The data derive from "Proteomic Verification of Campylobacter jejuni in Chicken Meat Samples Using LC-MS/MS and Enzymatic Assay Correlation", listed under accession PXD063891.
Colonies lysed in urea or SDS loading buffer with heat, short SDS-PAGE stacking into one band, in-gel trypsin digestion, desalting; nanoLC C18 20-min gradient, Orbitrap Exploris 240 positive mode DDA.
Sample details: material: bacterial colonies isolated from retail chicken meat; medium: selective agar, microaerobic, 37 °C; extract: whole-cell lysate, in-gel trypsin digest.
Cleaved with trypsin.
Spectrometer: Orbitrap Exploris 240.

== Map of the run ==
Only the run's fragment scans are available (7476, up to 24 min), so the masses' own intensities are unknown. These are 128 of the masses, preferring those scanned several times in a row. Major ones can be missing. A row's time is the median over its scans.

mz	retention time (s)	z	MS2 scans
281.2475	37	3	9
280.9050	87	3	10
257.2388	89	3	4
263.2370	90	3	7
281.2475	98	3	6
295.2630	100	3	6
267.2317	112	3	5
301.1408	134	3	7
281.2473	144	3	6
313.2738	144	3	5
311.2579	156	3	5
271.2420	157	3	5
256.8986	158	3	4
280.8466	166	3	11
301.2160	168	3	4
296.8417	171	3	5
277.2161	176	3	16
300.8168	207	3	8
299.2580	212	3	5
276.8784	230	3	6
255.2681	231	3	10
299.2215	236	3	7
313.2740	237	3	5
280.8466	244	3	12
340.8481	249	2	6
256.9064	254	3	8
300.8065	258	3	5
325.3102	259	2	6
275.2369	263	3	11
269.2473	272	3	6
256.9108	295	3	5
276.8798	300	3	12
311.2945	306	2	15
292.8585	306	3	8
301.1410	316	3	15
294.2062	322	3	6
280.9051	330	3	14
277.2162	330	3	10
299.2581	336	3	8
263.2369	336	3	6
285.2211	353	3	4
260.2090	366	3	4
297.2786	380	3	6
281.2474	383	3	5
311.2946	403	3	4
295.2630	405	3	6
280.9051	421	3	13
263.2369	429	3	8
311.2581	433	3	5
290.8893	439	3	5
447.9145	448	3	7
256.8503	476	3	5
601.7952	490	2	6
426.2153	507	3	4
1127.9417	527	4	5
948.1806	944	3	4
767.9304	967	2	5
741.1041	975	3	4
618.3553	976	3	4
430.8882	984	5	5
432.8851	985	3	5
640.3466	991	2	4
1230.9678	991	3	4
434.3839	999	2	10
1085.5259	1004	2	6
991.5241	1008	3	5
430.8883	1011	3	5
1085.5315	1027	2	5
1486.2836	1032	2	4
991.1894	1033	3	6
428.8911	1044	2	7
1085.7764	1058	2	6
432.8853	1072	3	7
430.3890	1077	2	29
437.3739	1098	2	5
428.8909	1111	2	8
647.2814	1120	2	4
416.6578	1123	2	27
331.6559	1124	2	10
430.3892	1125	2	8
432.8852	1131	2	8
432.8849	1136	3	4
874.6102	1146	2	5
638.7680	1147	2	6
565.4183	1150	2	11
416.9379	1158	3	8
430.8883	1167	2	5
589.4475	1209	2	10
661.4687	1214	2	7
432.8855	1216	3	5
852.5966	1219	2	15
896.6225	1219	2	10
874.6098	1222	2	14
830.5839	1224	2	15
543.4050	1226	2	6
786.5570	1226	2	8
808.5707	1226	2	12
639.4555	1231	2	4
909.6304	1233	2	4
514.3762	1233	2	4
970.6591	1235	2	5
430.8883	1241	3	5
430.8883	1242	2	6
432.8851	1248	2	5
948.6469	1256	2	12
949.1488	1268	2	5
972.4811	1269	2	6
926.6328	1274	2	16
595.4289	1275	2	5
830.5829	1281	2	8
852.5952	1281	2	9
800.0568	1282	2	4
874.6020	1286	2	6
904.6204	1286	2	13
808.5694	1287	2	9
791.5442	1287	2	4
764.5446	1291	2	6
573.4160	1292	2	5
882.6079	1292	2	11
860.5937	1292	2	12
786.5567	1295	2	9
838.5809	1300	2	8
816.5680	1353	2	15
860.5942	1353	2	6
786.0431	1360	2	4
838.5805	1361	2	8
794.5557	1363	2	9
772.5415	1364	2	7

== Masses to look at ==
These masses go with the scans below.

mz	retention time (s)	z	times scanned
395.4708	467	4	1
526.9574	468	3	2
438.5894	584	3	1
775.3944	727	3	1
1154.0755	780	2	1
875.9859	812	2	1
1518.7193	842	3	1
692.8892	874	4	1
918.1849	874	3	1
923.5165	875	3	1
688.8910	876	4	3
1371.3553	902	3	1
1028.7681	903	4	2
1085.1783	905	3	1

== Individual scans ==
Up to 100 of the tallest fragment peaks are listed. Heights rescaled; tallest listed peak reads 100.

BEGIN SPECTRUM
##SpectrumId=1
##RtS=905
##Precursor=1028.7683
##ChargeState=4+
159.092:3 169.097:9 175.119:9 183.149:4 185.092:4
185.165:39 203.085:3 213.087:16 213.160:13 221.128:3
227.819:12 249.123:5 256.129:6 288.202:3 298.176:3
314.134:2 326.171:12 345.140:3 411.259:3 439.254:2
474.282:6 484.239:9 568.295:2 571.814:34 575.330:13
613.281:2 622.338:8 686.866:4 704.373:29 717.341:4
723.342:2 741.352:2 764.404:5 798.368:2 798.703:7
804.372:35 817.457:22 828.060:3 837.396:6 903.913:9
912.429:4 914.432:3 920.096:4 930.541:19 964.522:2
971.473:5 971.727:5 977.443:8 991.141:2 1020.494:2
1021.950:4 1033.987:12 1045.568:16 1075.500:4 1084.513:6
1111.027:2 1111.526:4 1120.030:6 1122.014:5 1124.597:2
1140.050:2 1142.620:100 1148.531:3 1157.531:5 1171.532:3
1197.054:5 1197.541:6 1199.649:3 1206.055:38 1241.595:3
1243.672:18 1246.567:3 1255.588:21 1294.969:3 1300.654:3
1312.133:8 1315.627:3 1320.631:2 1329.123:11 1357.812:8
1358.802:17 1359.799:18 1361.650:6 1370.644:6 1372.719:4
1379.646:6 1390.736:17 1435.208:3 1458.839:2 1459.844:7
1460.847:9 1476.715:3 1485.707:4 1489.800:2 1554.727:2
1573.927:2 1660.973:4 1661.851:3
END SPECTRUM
Leading candidate: LVPASLDEALDELERDHDFLTAGDVFTPDLIETWIR
Posterior probability: 90%
Runners-up: none
Fragment annotation:
W immonium	159.092
int PA	169.097
y1	175.119
int PD-CO	185.092
a2	185.165
int PD	213.087
b2	213.160
int FT-CO	221.128
int FT	249.123
int PAS	256.129
y2	288.202
int TPD	314.134
int PDL	326.171
int TAGD	345.140
int PDLI	439.254
y3	474.282
int PASLD	484.239
int PDLIE	568.295
y9 2+	571.814
y4	575.330
int PASLDE	613.281
y10 2+	622.338
y11-H2O 2+	686.866
y5	704.373
y6	817.457
y7	930.541
y8	1045.568
y9	1142.620
y10	1243.672
b24 2+	1312.133
y11-H2O	1372.719
y11	1390.736
b26 2+	1435.208
b27-H2O 2+	1476.715
y12	1489.800
y14	1661.851

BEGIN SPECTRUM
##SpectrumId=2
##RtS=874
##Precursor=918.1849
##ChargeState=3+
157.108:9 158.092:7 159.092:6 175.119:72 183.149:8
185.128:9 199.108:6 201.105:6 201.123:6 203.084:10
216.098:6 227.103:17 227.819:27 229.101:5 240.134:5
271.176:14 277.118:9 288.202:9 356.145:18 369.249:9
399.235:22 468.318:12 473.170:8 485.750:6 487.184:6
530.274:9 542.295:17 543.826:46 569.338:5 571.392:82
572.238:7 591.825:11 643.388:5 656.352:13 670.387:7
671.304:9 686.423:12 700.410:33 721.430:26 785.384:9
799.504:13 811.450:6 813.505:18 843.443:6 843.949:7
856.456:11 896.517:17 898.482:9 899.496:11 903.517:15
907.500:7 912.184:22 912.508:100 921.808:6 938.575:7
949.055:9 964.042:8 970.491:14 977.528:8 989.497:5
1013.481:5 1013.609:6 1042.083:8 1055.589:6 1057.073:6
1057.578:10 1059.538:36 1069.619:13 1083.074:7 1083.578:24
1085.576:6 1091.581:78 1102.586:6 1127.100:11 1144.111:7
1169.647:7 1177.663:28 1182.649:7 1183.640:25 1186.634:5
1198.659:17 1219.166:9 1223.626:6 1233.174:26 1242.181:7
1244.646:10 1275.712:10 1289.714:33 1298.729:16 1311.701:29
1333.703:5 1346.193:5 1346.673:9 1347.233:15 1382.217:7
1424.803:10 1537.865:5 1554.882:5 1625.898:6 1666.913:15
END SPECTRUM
Leading candidate: RLEGLTGENLVELLEMRLDALVLR
Posterior probability: 99%
Runners-up: none
Fragment annotation:
y1-H2O	157.108
y1-NH3	158.092
y1	175.119
int AL	185.128
y2-NH3	271.176
y2	288.202
b3	399.235
b9 2+	485.750
int LEMR	530.274
b10 2+	542.295
y9 2+	543.826
b5	569.338
y5	571.392
b11 2+	591.825
b12 2+	656.352
b6	670.387
y6	686.423
y12 2+	721.430
y7	799.504
b8	856.456
parent-H2O 3+	912.184
parent-NH3 3+	912.508
y8-NH3	938.575
y16 2+	949.055
b9	970.491
b17 2+	977.528
y18 2+	1042.083
a10	1055.589
y9-NH3	1069.619
b19-NH3 2+	1083.074
b10	1083.578
b19 2+	1091.581
b20 2+	1127.100
y21 2+	1177.663
b11	1182.649
b21 2+	1183.640
y10-NH3	1198.659
b22 2+	1233.174
y22 2+	1242.181
b23 2+	1289.714
y23 2+	1298.729
b12	1311.701
b14	1537.865
b15	1666.913

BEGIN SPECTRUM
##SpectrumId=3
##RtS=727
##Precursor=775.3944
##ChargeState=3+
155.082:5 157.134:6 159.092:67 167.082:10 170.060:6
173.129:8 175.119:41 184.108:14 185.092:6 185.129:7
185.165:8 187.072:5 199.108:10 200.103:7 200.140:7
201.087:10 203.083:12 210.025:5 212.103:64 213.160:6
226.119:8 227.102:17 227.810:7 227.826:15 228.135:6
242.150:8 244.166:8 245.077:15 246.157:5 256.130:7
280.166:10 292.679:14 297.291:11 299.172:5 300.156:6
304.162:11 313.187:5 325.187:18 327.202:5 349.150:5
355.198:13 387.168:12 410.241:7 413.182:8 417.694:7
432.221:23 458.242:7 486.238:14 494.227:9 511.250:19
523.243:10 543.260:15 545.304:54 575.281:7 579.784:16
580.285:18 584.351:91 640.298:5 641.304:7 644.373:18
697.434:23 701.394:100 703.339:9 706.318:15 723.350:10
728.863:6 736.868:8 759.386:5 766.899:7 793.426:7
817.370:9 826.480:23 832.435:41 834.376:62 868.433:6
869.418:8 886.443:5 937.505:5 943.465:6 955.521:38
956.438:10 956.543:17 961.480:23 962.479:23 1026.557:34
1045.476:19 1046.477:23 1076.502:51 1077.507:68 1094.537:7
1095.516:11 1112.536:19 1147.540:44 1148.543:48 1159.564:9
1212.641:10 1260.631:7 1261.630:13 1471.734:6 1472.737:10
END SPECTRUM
Leading candidate: QGWKIEGSPEWAEELPQLAR
Posterior probability: 90%
Runners-up: none
Fragment annotation:
W immonium	159.092
y1	175.119
y2	246.157
y5 2+	292.679
int IEG	300.156
int QLA	313.187
int EWA	387.168
int PQLA	410.241
int PEW	413.182
y5	584.351
b11-NH3 2+	641.304
y6	697.434
y7	826.480
b8-H2O	868.433
b8-NH3	869.418
b8	886.443
y8-H2O	937.505
y8	955.521
y9	1026.557
b10-NH3	1095.516
b10	1112.536
y10	1212.641

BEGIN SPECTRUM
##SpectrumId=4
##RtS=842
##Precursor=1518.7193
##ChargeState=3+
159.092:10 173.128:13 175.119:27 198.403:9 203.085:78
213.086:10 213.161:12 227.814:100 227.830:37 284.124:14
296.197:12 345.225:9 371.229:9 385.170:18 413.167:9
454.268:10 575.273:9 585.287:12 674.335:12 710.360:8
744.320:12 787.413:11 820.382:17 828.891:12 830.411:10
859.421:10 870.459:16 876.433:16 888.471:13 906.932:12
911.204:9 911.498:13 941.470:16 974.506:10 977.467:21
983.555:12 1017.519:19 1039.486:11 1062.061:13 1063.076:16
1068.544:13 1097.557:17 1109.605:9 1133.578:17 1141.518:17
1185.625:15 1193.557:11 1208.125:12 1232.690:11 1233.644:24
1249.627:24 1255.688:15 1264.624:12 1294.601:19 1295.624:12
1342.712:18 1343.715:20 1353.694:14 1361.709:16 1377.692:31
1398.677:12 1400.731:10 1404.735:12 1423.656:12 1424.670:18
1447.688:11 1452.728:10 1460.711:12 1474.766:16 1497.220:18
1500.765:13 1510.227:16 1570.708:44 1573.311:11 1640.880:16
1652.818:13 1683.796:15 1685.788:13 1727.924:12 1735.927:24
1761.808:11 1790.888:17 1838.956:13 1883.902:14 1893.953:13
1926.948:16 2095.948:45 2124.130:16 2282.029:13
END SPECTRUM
Leading candidate: GVPTGELTRGEPTEETGTIVTFWPDAEIFETTDFSYEYLR
Posterior probability: 90%
Runners-up: none
Fragment annotation:
W immonium	159.092
y1	175.119
int GEP	284.124
int GTIV	371.229
int PTGE	385.170
int PDAE	413.167
y6	830.411
b18 2+	906.932
b9	911.498
y7	977.467
y17-H2O 2+	1039.486
b11	1097.557
y18 2+	1141.518
y9	1193.557
y10	1294.601
y11	1423.656
y11 13C	1424.670
y12	1570.708
y13	1683.796
y15	1883.902
y17	2095.948
y18	2282.029

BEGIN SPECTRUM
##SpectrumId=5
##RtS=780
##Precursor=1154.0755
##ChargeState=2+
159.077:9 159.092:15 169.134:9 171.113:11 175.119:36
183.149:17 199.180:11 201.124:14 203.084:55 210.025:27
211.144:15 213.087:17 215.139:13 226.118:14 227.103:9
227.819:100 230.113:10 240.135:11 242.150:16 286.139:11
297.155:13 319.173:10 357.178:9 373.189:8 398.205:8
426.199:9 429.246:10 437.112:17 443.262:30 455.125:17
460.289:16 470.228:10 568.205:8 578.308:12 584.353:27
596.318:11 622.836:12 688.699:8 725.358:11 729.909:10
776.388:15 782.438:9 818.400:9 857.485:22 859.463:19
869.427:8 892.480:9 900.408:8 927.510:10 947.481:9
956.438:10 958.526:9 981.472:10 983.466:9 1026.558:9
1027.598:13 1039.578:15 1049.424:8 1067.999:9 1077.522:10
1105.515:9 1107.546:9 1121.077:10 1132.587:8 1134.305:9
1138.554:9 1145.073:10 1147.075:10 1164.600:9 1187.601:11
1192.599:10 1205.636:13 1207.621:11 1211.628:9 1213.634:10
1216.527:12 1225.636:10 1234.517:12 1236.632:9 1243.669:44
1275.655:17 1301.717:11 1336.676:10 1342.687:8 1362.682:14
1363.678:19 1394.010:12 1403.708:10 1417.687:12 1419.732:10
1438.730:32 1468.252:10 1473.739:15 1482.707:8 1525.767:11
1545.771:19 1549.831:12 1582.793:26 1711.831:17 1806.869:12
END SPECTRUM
Compared with scan 3, this peptide measures about 17.02 Da lighter. Recurring here: that scan's y1, y5 and y9. Shifted by that mass: that scan's b8 to 869.427.
Leading candidate: [Gln->pyro-Glu]-QGWKIEGSPEWAEELPQLAR
Posterior probability: 90%
Runners-up: none
Fragment annotation:
W immonium	159.092
y1	175.119
b5-H2O	578.308
y5	584.353
b5	596.318
b6	725.358
b8	869.427
y9	1026.558
parent-H2O 2+	1145.073
y12	1438.730
y13	1525.767
y14	1582.793
y15	1711.831

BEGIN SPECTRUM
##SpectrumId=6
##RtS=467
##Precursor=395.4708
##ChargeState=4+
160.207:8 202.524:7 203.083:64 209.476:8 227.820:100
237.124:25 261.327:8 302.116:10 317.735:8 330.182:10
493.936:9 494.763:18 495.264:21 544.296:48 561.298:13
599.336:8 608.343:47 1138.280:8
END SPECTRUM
Leading candidate: VTYKVEATRVEQR
Posterior probability: 90%
Runners-up: none
Fragment annotation:
y12 3+	493.936
y8 2+	494.763
y8 2+ 13C	495.264
y9 2+	544.296
y10-H2O 2+	599.336
y10 2+	608.343

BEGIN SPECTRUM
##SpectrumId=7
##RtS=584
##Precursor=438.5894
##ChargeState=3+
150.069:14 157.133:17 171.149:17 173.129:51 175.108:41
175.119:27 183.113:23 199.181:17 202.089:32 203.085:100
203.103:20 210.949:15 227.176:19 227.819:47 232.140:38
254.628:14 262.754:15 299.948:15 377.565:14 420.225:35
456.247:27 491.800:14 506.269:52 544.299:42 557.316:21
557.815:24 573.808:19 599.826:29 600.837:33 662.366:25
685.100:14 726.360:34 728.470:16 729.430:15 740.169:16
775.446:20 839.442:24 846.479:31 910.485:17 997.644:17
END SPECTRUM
Leading candidate: ILTEQIRIDGR
Posterior probability: 99%
Runners-up: none
Fragment annotation:
y1	175.119
a2	199.181
b2	227.176
y2	232.140
y9 2+	544.299
y10 2+	600.837
y6	729.430

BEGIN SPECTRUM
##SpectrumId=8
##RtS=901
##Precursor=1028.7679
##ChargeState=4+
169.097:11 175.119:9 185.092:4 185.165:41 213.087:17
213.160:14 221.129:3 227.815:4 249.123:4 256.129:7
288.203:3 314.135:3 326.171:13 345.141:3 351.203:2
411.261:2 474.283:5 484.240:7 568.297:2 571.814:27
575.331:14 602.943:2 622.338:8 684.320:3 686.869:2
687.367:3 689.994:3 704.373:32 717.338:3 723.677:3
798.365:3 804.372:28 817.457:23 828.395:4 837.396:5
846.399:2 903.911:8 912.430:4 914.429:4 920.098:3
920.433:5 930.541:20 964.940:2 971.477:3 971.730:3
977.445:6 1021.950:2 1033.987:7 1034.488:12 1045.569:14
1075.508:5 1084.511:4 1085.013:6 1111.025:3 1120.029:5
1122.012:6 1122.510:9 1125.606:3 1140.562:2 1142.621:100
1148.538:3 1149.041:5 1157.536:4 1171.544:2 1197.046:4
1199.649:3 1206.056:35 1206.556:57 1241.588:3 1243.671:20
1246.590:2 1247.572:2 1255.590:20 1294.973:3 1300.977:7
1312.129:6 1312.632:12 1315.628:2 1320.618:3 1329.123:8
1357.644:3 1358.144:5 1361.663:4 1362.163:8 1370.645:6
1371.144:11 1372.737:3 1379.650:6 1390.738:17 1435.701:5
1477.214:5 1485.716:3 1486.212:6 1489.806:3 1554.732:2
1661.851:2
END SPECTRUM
The same precursor as scan 1 and at about the same time. Recurring here: that scan's y8, y9, y9 2+, y10, y10 2+, y11, y12 and y14.
Leading candidate: LVPASLDEALDELERDHDFLTAGDVFTPDLIETWIR
Posterior probability: 90%
Runners-up: none
Fragment annotation:
int PA	169.097
y1	175.119
int PD-CO	185.092
a2	185.165
int PD	213.087
b2	213.160
int FT-CO	221.129
int FT	249.123
int PAS	256.129
y2	288.203
int TPD	314.135
int PDL	326.171
int TAGD	345.141
y3	474.283
int PASLD	484.240
int PDLIE	568.297
y9 2+	571.814
y4	575.331
y10 2+	622.338
y11-H2O 2+	686.869
y11-H2O 2+ 13C	687.367
y5	704.373
y6	817.457
y7	930.541
y8	1045.569
y9	1142.621
y10	1243.671
b24 2+	1312.129
b24 2+ 13C	1312.632
b25 2+	1361.663
b25 2+ 13C	1362.163
y11-H2O	1372.737
y11	1390.738
b27-NH3 2+	1477.214
b27 2+	1485.716
b27 2+ 13C	1486.212
y12	1489.806
y14	1661.851

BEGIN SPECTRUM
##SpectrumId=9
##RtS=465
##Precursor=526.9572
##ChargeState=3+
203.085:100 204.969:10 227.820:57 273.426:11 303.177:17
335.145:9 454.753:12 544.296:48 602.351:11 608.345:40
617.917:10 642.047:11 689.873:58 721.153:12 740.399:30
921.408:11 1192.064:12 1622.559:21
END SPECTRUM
Leading candidate: VTYKVEATRVEQR
Posterior probability: 90%
Runners-up: none
Fragment annotation:
y2	303.177
y9 2+	544.296
y10 2+	608.345
y11 2+	689.873
y12 2+	740.399

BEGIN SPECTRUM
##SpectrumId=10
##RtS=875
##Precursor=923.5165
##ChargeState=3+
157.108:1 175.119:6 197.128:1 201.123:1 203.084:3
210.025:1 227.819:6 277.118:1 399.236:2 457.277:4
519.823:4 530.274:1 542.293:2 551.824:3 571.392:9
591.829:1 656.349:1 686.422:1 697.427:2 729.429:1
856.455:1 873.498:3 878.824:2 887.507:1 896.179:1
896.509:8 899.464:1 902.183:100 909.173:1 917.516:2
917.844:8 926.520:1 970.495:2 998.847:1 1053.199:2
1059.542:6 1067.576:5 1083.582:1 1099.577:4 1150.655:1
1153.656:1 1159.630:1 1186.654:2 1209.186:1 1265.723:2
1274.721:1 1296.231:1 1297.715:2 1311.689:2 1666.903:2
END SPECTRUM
Against scan 2, the neutral mass is about 15.99 Da heavier. The peaks in common include that scan's b10 2+, b11 2+, b12, b12 2+, b15, y1, y5 and y6. Moved by the same mass, divided by the ion's charge: scan 2's b19 2+ to 1099.577, b23 2+ to 1297.715, y9 2+ to 551.824, y12 2+ to 729.429.
Leading candidate: RLEGLTGENLVELLEM[Oxidation]RLDALVLR
Posterior probability: 90%
Runners-up: none
Fragment annotation:
y1-H2O	157.108
y1	175.119
b3	399.236
y9-CH4SO 2+	519.823
b10 2+	542.293
y9 2+	551.824
y5	571.392
b11 2+	591.829
b12 2+	656.349
y6	686.422
y12-CH4SO 2+	697.427
y12 2+	729.429
b8	856.455
parent-CH4SO 3+	902.183
parent-H2O 3+	917.516
parent-NH3 3+	917.844
b9	970.495
b10	1083.582
b19 2+	1099.577
b23 2+	1297.715
b12	1311.689
b15	1666.903

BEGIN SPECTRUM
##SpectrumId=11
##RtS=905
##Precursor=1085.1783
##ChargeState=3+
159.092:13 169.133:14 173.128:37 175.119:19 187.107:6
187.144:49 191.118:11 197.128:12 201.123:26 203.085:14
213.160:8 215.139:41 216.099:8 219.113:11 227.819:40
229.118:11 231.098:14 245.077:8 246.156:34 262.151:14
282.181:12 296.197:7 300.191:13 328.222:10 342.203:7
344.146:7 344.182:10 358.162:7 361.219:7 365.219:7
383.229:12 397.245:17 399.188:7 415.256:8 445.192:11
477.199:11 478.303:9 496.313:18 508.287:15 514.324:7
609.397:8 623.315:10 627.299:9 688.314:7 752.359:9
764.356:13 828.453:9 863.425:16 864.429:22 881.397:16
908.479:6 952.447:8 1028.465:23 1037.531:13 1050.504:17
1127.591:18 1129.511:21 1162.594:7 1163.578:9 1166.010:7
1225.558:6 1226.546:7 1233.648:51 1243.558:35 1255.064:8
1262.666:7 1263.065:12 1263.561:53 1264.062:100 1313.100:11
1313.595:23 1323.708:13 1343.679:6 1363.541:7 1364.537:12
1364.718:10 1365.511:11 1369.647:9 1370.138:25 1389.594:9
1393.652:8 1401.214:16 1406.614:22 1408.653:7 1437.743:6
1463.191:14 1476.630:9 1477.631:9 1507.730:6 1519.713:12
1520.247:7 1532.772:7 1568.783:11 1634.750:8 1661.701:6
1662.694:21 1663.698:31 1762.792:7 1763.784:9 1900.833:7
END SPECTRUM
Leading candidate: AFEEMAEVKGATELLDLYNTFEEDFVSR
Posterior probability: 99%
Runners-up: none
Fragment annotation:
y1	175.119
a2	191.118
b2	219.113
y2	262.151
y3	361.219
b4	477.199
y4	508.287
y5	623.315
b13-H2O 2+	688.314
y6	752.359
y7	881.397
y8	1028.465
y9	1129.511
y10-H2O	1225.558
y10-NH3	1226.546
y10	1243.558
y11-NH3	1389.594
b13	1393.652
y11	1406.614
y12	1519.713
y13	1634.750

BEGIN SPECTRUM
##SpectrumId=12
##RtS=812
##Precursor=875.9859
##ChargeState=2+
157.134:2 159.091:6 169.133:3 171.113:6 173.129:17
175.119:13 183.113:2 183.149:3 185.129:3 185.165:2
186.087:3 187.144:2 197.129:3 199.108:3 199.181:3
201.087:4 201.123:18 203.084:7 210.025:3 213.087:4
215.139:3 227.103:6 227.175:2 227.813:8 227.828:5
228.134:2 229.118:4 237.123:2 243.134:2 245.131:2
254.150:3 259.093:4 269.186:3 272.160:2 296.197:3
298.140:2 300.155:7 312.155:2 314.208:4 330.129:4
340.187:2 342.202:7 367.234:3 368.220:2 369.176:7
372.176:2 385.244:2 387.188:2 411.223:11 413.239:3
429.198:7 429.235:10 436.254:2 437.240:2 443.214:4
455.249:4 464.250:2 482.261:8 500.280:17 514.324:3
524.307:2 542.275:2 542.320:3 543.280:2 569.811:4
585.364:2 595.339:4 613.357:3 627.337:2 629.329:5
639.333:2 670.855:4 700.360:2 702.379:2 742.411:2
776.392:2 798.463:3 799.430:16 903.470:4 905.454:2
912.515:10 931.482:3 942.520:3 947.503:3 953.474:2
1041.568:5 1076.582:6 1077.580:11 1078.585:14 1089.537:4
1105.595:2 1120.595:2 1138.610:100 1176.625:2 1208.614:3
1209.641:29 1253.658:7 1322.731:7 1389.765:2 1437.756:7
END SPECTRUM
Leading candidate: SLLDLAPELGLEPVER
Posterior probability: 99%
Runners-up: none
Fragment annotation:
int LA-CO	157.134
int PV-CO	169.133
int LG	171.113
a2	173.129
y1	175.119
b2-H2O	183.113
int LA	185.129
int PV	197.129
int PE-CO	199.108
int LL-CO	199.181
b2	201.123
int EL-CO	215.139
int PE	227.103
int LL	227.175
int LD	229.118
int EL	243.134
b3-H2O	296.197
int APE	298.140
int DLA	300.155
b3	314.208
int PEL	340.187
int LLD	342.202
b4-H2O	411.223
int LDLA	413.239
b4	429.235
y4	500.280
a5	514.324
b5-H2O	524.307
b5	542.320
y10 2+	569.811
a6	585.364
b6-H2O	595.339
b6	613.357
y5	629.329
int PELGLE	639.333
y6	742.411
y7	799.430
y8	912.515
y9	1041.568
y10-H2O	1120.595
y10	1138.610
y11	1209.641
y12	1322.731
y13	1437.756

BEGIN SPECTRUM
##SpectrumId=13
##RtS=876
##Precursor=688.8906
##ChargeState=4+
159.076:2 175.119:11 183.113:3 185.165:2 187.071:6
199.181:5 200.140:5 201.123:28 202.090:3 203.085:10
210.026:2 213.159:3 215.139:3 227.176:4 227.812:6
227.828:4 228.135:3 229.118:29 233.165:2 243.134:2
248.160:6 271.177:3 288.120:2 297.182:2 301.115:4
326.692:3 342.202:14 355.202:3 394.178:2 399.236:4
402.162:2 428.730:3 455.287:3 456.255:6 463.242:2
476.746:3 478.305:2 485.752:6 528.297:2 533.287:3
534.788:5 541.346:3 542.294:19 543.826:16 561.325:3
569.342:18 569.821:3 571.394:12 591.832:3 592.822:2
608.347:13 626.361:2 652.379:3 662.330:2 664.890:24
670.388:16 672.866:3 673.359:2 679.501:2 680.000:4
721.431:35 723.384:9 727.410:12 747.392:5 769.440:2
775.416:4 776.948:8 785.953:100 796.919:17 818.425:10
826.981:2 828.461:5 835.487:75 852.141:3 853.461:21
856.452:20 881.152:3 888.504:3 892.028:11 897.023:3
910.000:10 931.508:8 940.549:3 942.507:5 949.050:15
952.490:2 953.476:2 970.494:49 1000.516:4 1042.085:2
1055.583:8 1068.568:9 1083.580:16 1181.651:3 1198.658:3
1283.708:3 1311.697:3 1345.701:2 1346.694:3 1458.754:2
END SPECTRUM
The same neutral mass as scan 2, in a different charge state and at about the same time. Shared peaks include scan 2's b11 2+, b12, y1, y5, y9 2+, y12 2+, y16 2+ and y18 2+.
Leading candidate: RLEGLTGENLVELLEMRLDALVLR
Posterior probability: 99%
Runners-up: none
Fragment annotation:
int TG	159.076
y1	175.119
int LV-CO	185.165
int EG	187.071
int LL-CO	199.181
int NL-CO	200.140
int VE-CO	201.123
int LV	213.159
int LT	215.139
int LL	227.176
int NL	228.135
int VE	229.118
int LE	243.134
y2-NH3	271.177
int TGE	288.120
int GEN	301.115
b6-H2O 2+	326.692
int LVE	342.202
b7-H2O 2+	355.202
b3	399.236
int TGEN	402.162
b8 2+	428.730
int LVEL	455.287
b4	456.255
b9-H2O 2+	476.746
y8 2+	478.305
b9 2+	485.752
b10-H2O 2+	533.287
a5	541.346
b10 2+	542.294
y9 2+	543.826
b5	569.342
y5	571.394
b11 2+	591.832
y10 2+	608.347
b6-H2O	652.379
y11 2+	664.890
b6	670.388
y12 2+	721.431
b7	727.410
b14 2+	769.440
y13-H2O 2+	776.948
y13 2+	785.953
y14-NH3 2+	826.981
y22 3+	828.461
y14 2+	835.487
b8	856.452
y15 2+	892.028
a9	942.507
y16 2+	949.050
b9-H2O	952.490
b9-NH3	953.476
b9	970.494
y18 2+	1042.085
a10	1055.583
b10	1083.580
y10-NH3	1198.658
b12	1311.697

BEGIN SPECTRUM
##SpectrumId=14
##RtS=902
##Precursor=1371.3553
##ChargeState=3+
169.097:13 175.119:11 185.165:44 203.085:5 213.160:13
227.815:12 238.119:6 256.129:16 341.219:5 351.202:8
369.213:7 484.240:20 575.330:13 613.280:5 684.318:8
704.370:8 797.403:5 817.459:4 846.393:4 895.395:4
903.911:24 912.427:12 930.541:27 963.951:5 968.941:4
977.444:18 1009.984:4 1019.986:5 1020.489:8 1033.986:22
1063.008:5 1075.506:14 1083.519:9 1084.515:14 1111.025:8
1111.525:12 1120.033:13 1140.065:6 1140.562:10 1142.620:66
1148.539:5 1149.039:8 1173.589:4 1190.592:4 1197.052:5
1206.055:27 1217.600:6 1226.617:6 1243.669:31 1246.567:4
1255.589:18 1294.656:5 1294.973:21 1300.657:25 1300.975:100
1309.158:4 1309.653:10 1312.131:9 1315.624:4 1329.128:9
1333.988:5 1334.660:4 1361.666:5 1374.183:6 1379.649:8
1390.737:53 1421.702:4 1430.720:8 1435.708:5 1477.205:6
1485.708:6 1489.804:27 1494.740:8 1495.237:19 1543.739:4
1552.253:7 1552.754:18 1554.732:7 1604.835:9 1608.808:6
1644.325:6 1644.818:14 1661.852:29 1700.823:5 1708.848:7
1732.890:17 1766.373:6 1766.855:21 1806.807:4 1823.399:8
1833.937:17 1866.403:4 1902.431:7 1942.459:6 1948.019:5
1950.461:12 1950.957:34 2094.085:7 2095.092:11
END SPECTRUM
The same neutral mass as scan 1, in a different charge state and at about the same time. Shared peaks include that scan's y5, y6, y7, y9, y10, y11, y12 and y14.
Leading candidate: LVPASLDEALDELERDHDFLTAGDVFTPDLIETWIR
Posterior probability: 99%
Runners-up: none
Fragment annotation:
int PA	169.097
y1	175.119
a2	185.165
b2	213.160
int PAS-H2O	238.119
int PAS	256.129
int PASL	369.213
int PASLD	484.240
y4	575.330
int PASLDE	613.280
y5	704.370
y6	817.459
y7	930.541
b18 2+	1009.984
b19 2+	1083.519
b20 2+	1140.065
b20 2+ 13C	1140.562
y9	1142.620
y20 2+	1173.589
b21 2+	1190.592
b22-NH3 2+	1217.600
y10	1243.669
y22 2+	1309.158
y22 2+ 13C	1309.653
b24 2+	1312.131
b25 2+	1361.666
y11	1390.737
y24-NH3 2+	1421.702
b27-NH3 2+	1477.205
b27 2+	1485.708
y12	1489.804
y25 2+	1494.740
y25 2+ 13C	1495.237
y26-NH3 2+	1543.739
y26 2+	1552.253
y26 2+ 13C	1552.754
y13	1604.835
y27 2+	1608.808
y28 2+	1644.325
y14-NH3	1644.818
y14	1661.852
y29 2+	1708.848
y15	1732.890
y16	1833.937
y32 2+	1866.403
y34 2+	1950.461
y34 2+ 13C	1950.957
y18	2094.085
y18 13C	2095.092

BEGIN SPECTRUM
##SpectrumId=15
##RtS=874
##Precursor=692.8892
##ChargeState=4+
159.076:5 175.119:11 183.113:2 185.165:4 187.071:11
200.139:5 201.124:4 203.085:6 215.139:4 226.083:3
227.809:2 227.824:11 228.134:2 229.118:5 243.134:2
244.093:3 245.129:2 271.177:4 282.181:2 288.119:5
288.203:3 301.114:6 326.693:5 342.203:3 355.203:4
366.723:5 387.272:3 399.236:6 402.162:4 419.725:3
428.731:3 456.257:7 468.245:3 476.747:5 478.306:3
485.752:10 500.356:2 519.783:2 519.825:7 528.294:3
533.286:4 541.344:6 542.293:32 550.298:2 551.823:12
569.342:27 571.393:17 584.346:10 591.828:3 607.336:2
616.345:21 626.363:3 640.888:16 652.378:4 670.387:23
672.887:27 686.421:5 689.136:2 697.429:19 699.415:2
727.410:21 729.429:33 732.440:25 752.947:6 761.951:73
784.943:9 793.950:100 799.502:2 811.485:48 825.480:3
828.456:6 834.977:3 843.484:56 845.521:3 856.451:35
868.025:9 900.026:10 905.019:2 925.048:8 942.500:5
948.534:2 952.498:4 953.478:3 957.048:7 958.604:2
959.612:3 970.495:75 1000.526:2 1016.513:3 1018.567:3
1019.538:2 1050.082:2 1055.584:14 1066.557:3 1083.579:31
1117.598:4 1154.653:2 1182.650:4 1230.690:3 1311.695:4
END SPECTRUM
Same neutral mass as scan 10, at another charge and at about the same time. The peaks in common include that scan's b10 2+, b11 2+, b12, y1, y5, y6, y9 2+ and y12 2+.
Leading candidate: RLEGLTGENLVELLEM[Oxidation]RLDALVLR
Posterior probability: 99%
Runners-up: none
Fragment annotation:
int TG	159.076
y1	175.119
int EG	187.071
int NL-CO	200.139
int VE-CO	201.124
int LT	215.139
int EN-H2O	226.083
int NL	228.134
int VE	229.118
int LE	243.134
int EN	244.093
y2-NH3	271.177
int TGE	288.119
y2	288.203
int GEN	301.114
b6-H2O 2+	326.693
int LVE	342.203
b7-H2O 2+	355.203
y3	387.272
b3	399.236
int TGEN	402.162
b8-H2O 2+	419.725
b8 2+	428.731
b4	456.257
b9-H2O 2+	476.747
y8 2+	478.306
b9 2+	485.752
y4	500.356
y9-CH4SO 2+	519.825
b10-H2O 2+	533.286
a5	541.344
b10 2+	542.293
y9 2+	551.823
b5	569.342
y5	571.393
y10-CH4SO 2+	584.346
b11 2+	591.828
y10-H2O 2+	607.336
y10 2+	616.345
y11-CH4SO 2+	640.888
b6-H2O	652.378
b6	670.387
y11 2+	672.887
y6	686.421
y12-CH4SO 2+	697.429
a7	699.415
b7	727.410
y12 2+	729.429
y13-CH4SO 2+	761.951
y13-H2O 2+	784.943
y13 2+	793.950
y7	799.502
y14-CH4SO 2+	811.485
a8	828.456
y14-NH3 2+	834.977
y14 2+	843.484
b8	856.451
y15-CH4SO 2+	868.025
y15 2+	900.026
y16-CH4SO 2+	925.048
a9	942.500
y16-NH3 2+	948.534
b9-NH3	953.478
y16 2+	957.048
b9	970.495
y18 2+	1050.082
a10	1055.584
b10-NH3	1066.557
b10	1083.579
a11	1154.653
b11	1182.650
b12	1311.695

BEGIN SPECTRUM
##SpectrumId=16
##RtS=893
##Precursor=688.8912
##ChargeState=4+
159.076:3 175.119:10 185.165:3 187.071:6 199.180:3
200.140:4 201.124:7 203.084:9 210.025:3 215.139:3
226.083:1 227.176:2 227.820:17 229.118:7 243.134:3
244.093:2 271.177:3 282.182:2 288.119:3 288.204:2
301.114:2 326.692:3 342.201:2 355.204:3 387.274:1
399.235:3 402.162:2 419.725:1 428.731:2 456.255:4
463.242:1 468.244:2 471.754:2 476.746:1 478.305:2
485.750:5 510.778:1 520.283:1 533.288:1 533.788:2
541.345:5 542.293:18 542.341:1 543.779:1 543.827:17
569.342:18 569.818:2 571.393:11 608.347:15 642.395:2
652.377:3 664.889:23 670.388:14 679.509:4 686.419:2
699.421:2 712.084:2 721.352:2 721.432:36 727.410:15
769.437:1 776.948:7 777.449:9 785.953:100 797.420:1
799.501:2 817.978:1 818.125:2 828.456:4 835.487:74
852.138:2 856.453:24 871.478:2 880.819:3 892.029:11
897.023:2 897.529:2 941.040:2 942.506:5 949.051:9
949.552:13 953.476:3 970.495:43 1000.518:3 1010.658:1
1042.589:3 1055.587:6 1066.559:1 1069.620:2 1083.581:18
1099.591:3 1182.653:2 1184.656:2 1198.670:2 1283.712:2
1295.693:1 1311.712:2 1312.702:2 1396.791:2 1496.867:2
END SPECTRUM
Same precursor as scan 13 and at about the same time. The peaks in common include scan 13's y10 2+, y11 2+, y12 2+, y13 2+, y14 2+, y15 2+, y16 2+ and y22 3+.
Leading candidate: RLEGLTGENLVELLEMRLDALVLR
Posterior probability: 99%
Runners-up: none
Fragment annotation:
int TG	159.076
y1	175.119
int EG	187.071
int LL-CO	199.180
int VE-CO	201.124
int LT	215.139
int EN-H2O	226.083
int LL	227.176
int VE	229.118
int LE	243.134
int EN	244.093
y2-NH3	271.177
int TGE	288.119
y2	288.204
int GEN	301.114
b6-H2O 2+	326.692
int LVE	342.201
b7-H2O 2+	355.204
y3	387.274
b3	399.235
int TGEN	402.162
b8-H2O 2+	419.725
b8 2+	428.731
b4	456.255
b9-H2O 2+	476.746
y8 2+	478.305
b9 2+	485.750
b10-H2O 2+	533.288
b10-H2O 2+ 13C	533.788
a5	541.345
b10 2+	542.293
y9 2+	543.827
b5	569.342
y5	571.393
y10 2+	608.347
a6	642.395
b6-H2O	652.377
y11 2+	664.889
b6	670.388
y6	686.419
y12 2+	721.432
b7	727.410
b14 2+	769.437
y13-H2O 2+	776.948
y13-H2O 2+ 13C	777.449
y13 2+	785.953
y7	799.501
y22 3+	828.456
y14 2+	835.487
b8	856.453
y15 2+	892.029
a9	942.506
y16 2+	949.051
y16 2+ 13C	949.552
b9-NH3	953.476
b9	970.495
a10	1055.587
b10-NH3	1066.559
y9-NH3	1069.620
b10	1083.581
b11	1182.653
y10-NH3	1198.670

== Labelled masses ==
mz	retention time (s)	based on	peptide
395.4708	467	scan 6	VTYKVEATRVEQR
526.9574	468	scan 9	VTYKVEATRVEQR
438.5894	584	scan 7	ILTEQIRIDGR
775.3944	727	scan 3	QGWKIEGSPEWAEELPQLAR
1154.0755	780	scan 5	[Gln->pyro-Glu]-QGWKIEGSPEWAEELPQLAR
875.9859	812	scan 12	SLLDLAPELGLEPVER
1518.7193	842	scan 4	GVPTGELTRGEPTEETGTIVTFWPDAEIFETTDFSYEYLR
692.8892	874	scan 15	RLEGLTGENLVELLEM[Oxidation]RLDALVLR
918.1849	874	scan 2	RLEGLTGENLVELLEMRLDALVLR
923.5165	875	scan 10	RLEGLTGENLVELLEM[Oxidation]RLDALVLR
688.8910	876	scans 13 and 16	RLEGLTGENLVELLEMRLDALVLR
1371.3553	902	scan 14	LVPASLDEALDELERDHDFLTAGDVFTPDLIETWIR
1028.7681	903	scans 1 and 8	LVPASLDEALDELERDHDFLTAGDVFTPDLIETWIR
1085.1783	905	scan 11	AFEEMAEVKGATELLDLYNTFEEDFVSR